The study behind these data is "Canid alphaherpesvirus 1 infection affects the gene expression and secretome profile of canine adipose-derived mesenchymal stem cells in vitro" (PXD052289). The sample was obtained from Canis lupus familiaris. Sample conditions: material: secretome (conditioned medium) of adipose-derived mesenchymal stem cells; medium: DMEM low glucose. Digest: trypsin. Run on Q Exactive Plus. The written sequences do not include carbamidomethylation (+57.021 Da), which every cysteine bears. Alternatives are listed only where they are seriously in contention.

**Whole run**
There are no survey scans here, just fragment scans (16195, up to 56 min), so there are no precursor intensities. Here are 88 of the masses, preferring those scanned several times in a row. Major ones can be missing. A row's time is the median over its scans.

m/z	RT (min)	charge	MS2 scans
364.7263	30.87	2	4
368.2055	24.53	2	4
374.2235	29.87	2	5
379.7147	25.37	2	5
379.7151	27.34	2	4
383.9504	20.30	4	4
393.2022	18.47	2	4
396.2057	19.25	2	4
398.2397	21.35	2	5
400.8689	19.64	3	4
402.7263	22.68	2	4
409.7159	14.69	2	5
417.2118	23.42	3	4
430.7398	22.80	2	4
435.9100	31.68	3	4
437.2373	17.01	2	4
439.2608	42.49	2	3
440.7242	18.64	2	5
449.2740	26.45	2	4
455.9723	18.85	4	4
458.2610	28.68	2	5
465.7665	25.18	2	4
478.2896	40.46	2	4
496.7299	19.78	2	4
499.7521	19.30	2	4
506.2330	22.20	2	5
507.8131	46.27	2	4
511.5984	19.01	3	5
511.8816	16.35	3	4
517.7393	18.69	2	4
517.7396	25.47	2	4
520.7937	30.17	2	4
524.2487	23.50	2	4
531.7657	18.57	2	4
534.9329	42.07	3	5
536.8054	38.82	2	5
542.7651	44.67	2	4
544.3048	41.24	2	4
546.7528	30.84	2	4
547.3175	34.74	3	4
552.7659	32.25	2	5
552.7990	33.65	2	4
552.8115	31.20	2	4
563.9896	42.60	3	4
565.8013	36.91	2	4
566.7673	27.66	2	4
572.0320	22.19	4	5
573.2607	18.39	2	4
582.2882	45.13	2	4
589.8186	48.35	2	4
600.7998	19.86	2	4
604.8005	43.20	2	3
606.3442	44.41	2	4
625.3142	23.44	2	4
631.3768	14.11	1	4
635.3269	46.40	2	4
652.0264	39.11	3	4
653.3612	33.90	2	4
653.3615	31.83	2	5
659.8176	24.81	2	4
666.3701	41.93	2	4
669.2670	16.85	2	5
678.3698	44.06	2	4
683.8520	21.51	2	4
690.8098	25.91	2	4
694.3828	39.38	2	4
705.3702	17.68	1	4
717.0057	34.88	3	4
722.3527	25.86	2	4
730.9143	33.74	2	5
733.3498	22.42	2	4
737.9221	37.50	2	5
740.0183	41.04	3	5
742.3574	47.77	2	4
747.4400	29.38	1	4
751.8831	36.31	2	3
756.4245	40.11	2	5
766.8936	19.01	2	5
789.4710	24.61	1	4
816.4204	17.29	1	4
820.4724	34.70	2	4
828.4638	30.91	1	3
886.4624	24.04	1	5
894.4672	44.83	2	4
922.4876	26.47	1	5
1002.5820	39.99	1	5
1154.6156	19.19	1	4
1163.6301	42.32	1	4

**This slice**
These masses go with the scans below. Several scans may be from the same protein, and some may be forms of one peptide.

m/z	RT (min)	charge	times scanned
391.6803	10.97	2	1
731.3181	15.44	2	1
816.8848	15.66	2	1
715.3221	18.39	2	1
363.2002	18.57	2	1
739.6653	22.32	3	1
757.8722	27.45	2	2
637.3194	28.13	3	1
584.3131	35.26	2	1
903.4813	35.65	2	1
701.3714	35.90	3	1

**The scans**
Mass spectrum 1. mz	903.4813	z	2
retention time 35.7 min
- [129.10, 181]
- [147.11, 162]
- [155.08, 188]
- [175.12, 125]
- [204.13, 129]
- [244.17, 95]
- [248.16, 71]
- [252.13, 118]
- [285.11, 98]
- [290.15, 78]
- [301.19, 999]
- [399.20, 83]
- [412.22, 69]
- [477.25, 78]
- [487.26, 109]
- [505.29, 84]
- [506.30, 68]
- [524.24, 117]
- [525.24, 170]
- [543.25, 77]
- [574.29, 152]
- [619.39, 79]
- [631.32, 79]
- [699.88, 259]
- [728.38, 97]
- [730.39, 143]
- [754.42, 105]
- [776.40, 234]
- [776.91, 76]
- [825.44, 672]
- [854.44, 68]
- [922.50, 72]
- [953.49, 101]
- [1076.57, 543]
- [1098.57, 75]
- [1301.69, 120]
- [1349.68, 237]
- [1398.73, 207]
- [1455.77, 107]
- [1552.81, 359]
Labelled peaks: {"y1 +K": 147.11, "y2 +G": 204.13, "y3 +P": 301.19, "y5 +GE": 487.26, "y8 +GPL": 754.42, "y9 +A": 825.44, "y10 +P": 922.50, "y12 +PG": 1076.57, "y15 +PGA": 1301.69, "y16 +P": 1398.73, "y16^2": 699.88, "y17 +G": 1455.77, "y17^2": 728.38, "y18 +P": 1552.81, "y18^2": 776.91, "b9": 730.39, "y4-H2O": 412.22, "a2": 129.10, "int GP": 155.08, "int GPP": 252.13, "int PGPPGA": 477.25}
Matches:
  VGPPGPPGAPGPAGPLGEPGK (0.99)
Protein: Collagen type V alpha 2 chain (COL5A2, A0A8C0N620)

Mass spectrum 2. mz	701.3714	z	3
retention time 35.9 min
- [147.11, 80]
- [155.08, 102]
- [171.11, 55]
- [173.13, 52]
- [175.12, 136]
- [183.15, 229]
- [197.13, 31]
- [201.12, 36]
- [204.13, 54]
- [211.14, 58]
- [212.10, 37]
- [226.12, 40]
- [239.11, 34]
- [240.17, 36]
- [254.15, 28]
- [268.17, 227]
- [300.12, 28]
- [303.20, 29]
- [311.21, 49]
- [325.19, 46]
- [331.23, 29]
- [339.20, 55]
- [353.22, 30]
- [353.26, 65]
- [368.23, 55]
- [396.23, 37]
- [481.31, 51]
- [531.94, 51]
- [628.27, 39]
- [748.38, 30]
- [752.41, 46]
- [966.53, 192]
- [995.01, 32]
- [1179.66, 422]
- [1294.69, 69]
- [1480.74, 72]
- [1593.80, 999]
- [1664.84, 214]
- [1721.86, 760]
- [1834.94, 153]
Labelled peaks: {"y1 +R": 175.12, "y10": 966.53, "y12 +GR": 1179.66, "y13 +D": 1294.69, "y15 +GE": 1480.74, "y16 +P(ox)": 1593.80, "y17 +A": 1664.84, "y18 +G": 1721.86, "y19 +L": 1834.94, "y21^2 +GP": 995.01, "b2 +LG": 171.11, "b3 +P": 268.17, "a3": 240.17, "int GP": 155.08, "int SI-CO": 173.13, "int PL-CO": 183.15, "int SI": 201.12, "int PL": 211.14, "int P(ox)GE": 300.12, "int GPLG": 325.19, "int PLGA": 339.20, "int P(ox)GEDGR": 628.27}
Matches:
  LGPLGAP(ox)GEDGRPGPP(ox)GSIGIR (0.35)
  LGPLGAP(ox)GEDGRP(ox)GPPGSIGIR (0.35)
The doubt is over which residue is modified.
Protein: Collagen type V alpha 2 chain (COL5A2, A0A8C0N620), if the peptide is right

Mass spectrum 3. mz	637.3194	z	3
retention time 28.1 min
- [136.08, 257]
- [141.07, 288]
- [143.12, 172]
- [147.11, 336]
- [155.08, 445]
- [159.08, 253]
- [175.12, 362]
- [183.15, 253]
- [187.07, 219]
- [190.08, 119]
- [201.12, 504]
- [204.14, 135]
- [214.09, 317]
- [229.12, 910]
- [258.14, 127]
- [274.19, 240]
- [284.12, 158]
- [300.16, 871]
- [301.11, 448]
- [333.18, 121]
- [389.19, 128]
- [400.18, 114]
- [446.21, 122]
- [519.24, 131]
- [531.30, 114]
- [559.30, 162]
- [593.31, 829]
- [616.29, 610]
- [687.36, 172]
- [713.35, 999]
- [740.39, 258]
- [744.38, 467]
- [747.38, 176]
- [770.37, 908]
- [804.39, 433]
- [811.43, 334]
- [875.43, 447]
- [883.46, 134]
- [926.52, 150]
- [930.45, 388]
Labelled peaks: {"y1 +K": 147.11, "y2 +G": 204.14, "y3 +E": 333.18, "y5 +GE": 519.24, "y6 +P": 616.29, "y7 +P": 713.35, "y8 +G": 770.37, "y9 +I": 883.46, "b2 +GE": 187.07, "b3 +P": 284.12, "b10": 930.45, "b15-H2O^2": 687.36, "a2": 159.08, "int PGPH": 389.19, "int PGPHG": 446.21, "int PGPHGI": 559.30}
Matches:
  GEPGPHGIQGPIGPPGEEGK (0.99)
Protein: Collagen type V alpha 2 chain (COL5A2, A0A8C0N620)

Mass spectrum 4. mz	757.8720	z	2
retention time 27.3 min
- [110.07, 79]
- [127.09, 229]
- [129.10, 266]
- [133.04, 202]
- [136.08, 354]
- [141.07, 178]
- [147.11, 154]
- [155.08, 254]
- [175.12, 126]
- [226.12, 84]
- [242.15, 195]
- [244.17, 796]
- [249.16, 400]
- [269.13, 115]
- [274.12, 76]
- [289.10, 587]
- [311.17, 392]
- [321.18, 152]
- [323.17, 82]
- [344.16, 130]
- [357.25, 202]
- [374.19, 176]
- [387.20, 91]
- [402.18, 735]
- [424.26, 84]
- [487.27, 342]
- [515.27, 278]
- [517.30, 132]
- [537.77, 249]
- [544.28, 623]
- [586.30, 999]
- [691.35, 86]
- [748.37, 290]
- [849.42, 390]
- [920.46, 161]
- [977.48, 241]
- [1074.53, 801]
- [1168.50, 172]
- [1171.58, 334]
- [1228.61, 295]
Labelled peaks: {"y1 +R": 175.12, "y6": 544.28, "y7 +F": 691.35, "y8 +G": 748.37, "y9 +T": 849.42, "y10 +A": 920.46, "y11 +G": 977.48, "y12 +P": 1074.53, "y12^2": 537.77, "y13 +P": 1171.58, "y13^2": 586.30, "y14 +G": 1228.61, "b4": 344.16, "b2-H2O": 141.07, "b3-H2O": 269.13, "int GP-CO": 127.09, "int GP": 155.08, "int PGA": 226.12, "int PPGA": 323.17}
Matches:
  GTQGPPGATGFPGSAGR (0.99)
Protein: Collagen type V alpha 2 chain (COL5A2, A0A8C0N620)

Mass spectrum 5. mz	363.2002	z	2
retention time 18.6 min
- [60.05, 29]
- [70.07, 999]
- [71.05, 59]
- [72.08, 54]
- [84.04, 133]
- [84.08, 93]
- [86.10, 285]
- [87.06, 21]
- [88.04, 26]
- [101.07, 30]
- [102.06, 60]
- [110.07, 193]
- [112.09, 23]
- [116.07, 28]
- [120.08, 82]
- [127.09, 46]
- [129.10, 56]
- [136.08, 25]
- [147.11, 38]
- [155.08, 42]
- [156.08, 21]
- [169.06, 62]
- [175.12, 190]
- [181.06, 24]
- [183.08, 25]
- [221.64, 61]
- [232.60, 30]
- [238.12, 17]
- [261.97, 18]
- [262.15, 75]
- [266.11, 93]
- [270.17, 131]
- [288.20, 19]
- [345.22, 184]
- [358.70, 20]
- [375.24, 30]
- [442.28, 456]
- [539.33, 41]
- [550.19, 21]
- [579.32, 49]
Labelled peaks: {"y1 +R": 175.12, "y2 +L": 288.20, "y3 +G": 345.22, "y4 +P": 442.28, "y4^2": 221.64, "y5 +P": 539.33, "y5^2": 270.17, "y6-NH3": 579.32, "b2-H2O": 169.06, "b3-H2O": 266.11, "a1": 102.06, "int GP-CO": 127.09, "int GP": 155.08, "immonium P": 70.07, "immonium E-H2O": 84.04, "immonium L/I": 86.10, "immonium R-NH3": 112.09}
Matches:
  EGPPGLR (0.99)
Protein: Collagen type V alpha 2 chain (COL5A2, A0A8C0N620)

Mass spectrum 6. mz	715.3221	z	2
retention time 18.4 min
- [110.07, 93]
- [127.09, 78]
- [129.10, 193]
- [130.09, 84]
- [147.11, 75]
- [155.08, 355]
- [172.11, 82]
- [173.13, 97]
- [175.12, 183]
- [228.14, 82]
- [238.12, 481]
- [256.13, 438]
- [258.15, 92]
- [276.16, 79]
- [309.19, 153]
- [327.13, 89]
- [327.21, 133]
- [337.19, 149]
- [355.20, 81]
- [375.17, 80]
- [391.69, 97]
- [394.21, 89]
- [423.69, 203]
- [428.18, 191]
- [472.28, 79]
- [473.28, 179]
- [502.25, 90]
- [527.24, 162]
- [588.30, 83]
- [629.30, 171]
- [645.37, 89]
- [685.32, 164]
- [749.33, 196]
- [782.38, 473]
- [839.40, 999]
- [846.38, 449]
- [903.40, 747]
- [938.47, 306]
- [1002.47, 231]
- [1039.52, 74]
Labelled peaks: {"y1 +R": 175.12, "y7": 749.33, "y7^2": 375.17, "y8 +P": 846.38, "y8^2": 423.69, "y9 +G": 903.40, "y10 +V": 1002.47, "y13^2 +PGT": 629.30, "b4": 327.13, "b5 +T": 428.18, "b6 +V": 527.24, "y8-CH4SO": 782.38, "y8-CH4SO^2": 391.69, "y9-CH4SO": 839.40, "y10-CH4SO": 938.47, "y11-CH4SO": 1039.52, "int PGT-H2O": 238.12, "int PGT": 256.13, "int GTV": 258.15, "int PGTV": 355.20}
Matches:
  GDPGTVGPPGSM(ox)GER (0.98)
Protein: Collagen type V alpha 2 chain (COL5A2, A0A8C0N620)

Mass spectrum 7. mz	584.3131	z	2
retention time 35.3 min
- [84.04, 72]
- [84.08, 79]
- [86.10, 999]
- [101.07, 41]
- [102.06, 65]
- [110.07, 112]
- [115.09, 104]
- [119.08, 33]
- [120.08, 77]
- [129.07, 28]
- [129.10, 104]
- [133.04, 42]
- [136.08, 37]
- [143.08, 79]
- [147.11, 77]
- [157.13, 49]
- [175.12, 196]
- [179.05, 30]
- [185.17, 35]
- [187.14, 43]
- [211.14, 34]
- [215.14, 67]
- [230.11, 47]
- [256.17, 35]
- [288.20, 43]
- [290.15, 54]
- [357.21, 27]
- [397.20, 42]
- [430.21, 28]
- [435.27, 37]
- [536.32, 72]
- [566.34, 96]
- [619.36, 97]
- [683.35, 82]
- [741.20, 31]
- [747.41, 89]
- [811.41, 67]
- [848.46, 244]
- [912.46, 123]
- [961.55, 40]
Labelled peaks: {"y1 +R": 175.12, "y2 +L": 288.20, "y3 +F": 435.27, "y4 +T": 536.32, "y5 +M(ox)": 683.35, "y6 +Q": 811.41, "y7 +T": 912.46, "b2 +AA": 143.08, "b3 +I": 256.17, "b4 +T": 357.21, "y5-CH4SO": 619.36, "y6-CH4SO": 747.41, "y6-H2O^2": 397.20, "y7-CH4SO": 848.46, "y8-CH4SO": 961.55, "a2": 115.09, "int IT-CO": 187.14, "int IT": 215.14, "int TQ": 230.11, "immonium Q-NH3": 84.04, "immonium L/I": 86.10, "immonium Q": 101.07, "immonium F": 120.08}
Matches:
  AAITQM(ox)TFLR (0.99)
Protein: Collagen type V alpha 2 chain (COL5A2, A0A8C0N620)

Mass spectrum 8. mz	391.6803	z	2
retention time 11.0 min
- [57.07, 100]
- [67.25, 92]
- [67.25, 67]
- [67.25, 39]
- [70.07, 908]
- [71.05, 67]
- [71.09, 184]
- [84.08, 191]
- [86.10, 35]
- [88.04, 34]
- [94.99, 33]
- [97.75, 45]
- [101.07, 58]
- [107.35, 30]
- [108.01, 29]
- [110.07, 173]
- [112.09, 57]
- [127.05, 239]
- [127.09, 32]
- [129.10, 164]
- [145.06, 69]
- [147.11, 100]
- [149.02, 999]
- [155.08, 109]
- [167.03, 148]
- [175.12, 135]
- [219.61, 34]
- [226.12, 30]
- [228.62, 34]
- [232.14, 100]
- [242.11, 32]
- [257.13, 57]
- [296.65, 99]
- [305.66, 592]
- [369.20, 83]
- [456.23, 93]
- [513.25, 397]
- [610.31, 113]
Labelled peaks: {"y1 +R": 175.12, "y2 +G": 232.14, "y3 +H": 369.20, "y4 +S": 456.23, "y4^2": 228.62, "y5 +G": 513.25, "y5^2": 257.13, "y6 +P": 610.31, "y6^2": 305.66, "y4-H2O^2": 219.61, "y6-H2O^2": 296.65, "a2": 145.06, "a3": 242.11, "int PG-CO": 127.09, "int PG": 155.08, "immonium P": 70.07, "immonium D": 88.04, "immonium H": 110.07, "immonium R-NH3": 112.09}
Matches:
  GDPGSHGR (0.99)
Protein: Collagen type V alpha 2 chain (COL5A2, A0A8C0N620)

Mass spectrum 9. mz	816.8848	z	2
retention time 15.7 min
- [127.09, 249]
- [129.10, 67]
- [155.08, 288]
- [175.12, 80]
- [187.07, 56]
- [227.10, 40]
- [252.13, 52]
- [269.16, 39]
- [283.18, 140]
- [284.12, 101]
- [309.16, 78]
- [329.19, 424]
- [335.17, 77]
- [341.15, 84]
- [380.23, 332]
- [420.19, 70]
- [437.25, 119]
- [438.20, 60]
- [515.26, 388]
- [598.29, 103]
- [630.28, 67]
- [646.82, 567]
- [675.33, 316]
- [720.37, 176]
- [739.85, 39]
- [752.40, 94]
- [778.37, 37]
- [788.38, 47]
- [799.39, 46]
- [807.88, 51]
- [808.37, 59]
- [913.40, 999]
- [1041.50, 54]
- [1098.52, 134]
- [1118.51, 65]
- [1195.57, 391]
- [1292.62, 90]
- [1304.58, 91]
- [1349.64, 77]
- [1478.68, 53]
Labelled peaks: {"y1 +R": 175.12, "y3 +PG": 329.19, "y5 +GE": 515.26, "y6 +D": 630.28, "y9 +PGE": 913.40, "y10 +K": 1041.50, "y11 +G": 1098.52, "y12 +P": 1195.57, "y12^2": 598.29, "y13 +P": 1292.62, "y13^2": 646.82, "y14 +G": 1349.64, "y14^2": 675.33, "y15 +E": 1478.68, "y15^2": 739.85, "y16^2 +P": 788.38, "b2 +GP": 155.08, "b3 +E": 284.12, "b4 +G": 341.15, "b5 +P": 438.20, "b8 +PGK": 720.37, "b12": 1118.51, "b14 +GE": 1304.58, "b5-H2O": 420.19, "a2": 127.09, "prec-H2O^2": 807.88, "prec-NH3^2": 808.37, "int EG": 187.07, "int PE": 227.10, "int GPP": 252.13, "int PGK": 283.18, "int GPPG": 309.16, "int PPGK": 380.23, "int PGKPG": 437.25}
Matches:
  GPEGPPGKPGEDGEPGR (0.99)
Protein: Collagen type V alpha 2 chain (COL5A2, A0A8C0N620)

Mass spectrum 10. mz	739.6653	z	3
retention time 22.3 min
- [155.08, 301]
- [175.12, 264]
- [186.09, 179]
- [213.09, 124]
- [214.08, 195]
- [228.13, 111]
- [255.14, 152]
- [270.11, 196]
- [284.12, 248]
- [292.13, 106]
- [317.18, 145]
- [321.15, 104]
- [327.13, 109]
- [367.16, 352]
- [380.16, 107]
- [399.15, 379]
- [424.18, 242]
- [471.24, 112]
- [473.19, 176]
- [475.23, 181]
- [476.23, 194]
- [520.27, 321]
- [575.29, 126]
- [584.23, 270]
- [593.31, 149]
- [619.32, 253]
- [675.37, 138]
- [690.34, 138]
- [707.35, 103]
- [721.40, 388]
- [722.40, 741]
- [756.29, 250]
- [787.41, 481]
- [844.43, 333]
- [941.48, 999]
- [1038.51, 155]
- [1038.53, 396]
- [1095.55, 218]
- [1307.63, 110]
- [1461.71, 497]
Labelled peaks: {"y1 +R": 175.12, "y6": 619.32, "y7 +A": 690.34, "y8 +P": 787.41, "y9 +G": 844.43, "y10 +P": 941.48, "y10^2": 471.24, "y11 +P": 1038.53, "y12 +G": 1095.55, "y14 +PD": 1307.63, "y16 +PG": 1461.71, "b3 +GDP": 270.11, "b4 +G": 327.13, "b8": 756.29, "int PG": 155.08, "int GQ": 186.09, "int DP": 213.09, "int PGE": 284.12, "int PGPD": 367.16, "int DPGE": 399.15, "int PGPDG": 424.18, "int PGEDGQ": 584.23}
Matches:
  GDPGEDGQPGPDGPPGPAGTTGQR (0.99)
Protein: Collagen type V alpha 2 chain (COL5A2, A0A8C0N620)

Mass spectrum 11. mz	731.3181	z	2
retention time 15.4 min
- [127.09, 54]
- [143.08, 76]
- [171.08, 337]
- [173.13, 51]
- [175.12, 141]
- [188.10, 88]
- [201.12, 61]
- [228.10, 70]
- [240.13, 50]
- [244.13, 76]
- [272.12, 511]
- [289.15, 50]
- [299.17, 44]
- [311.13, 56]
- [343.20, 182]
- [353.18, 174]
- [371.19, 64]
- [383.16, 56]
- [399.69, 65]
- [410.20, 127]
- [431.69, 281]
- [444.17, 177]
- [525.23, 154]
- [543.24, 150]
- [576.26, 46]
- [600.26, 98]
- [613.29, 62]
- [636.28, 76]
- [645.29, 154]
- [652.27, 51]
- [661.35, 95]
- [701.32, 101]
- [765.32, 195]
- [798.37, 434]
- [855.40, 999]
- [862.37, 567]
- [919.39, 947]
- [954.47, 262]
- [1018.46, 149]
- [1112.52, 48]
Labelled peaks: {"y1 +R": 175.12, "y6": 652.27, "y7 +P(ox)": 765.32, "y7^2": 383.16, "y8 +P": 862.37, "y8^2": 431.69, "y9 +G": 919.39, "y10 +V": 1018.46, "y13^2 +P(ox)GT": 645.29, "b5": 444.17, "b6 +V": 543.24, "b7 +G": 600.26, "y7-CH4SO": 701.32, "y8-CH4SO": 798.37, "y8-CH4SO^2": 399.69, "y9-CH4SO": 855.40, "y10-CH4SO": 954.47, "y13-CH4SO^2": 613.29, "y13-H2O^2": 636.28, "b6-H2O": 525.23, "int P(ox)G-CO": 143.08, "int P(ox)G": 171.08, "int TV-CO": 173.13, "int TV": 201.12, "int P(ox)GT": 272.12, "int P(ox)GTV": 371.19}
Matches:
  GDP(ox)GTVGPP(ox)GSM(ox)GER (0.70)
Protein: Collagen type V alpha 2 chain (COL5A2, A0A8C0N620), if the peptide is right

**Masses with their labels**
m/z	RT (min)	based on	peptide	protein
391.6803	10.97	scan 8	GDPGSHGR	COL5A2
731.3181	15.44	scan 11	GDP(ox)GTVGPP(ox)GSM(ox)GER (uncertain)	COL5A2, if the peptide is right
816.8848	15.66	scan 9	GPEGPPGKPGEDGEPGR	COL5A2
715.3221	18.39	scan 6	GDPGTVGPPGSM(ox)GER	COL5A2
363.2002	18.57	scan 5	EGPPGLR	COL5A2
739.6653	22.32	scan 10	GDPGEDGQPGPDGPPGPAGTTGQR	COL5A2
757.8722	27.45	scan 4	GTQGPPGATGFPGSAGR	COL5A2
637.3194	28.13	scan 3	GEPGPHGIQGPIGPPGEEGK	COL5A2
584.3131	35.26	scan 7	AAITQM(ox)TFLR	COL5A2
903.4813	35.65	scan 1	VGPPGPPGAPGPAGPLGEPGK	COL5A2
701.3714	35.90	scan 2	LGPLGAP(ox)GEDGRPGPP(ox)GSIGIR (only a guess)	COL5A2, if the peptide is right

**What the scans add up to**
- Scans 1, 3, 4, 5, 6, 7, 8, 9 and 10: 9 peptides of Collagen type V alpha 2 chain (COL5A2, A0A8C0N620). These scans cover residues 255-271, 483-502, 507-521, 900-952, 969-992 and 1382-1391 of its 1499 residues. Scans 2 and 11 may belong here too.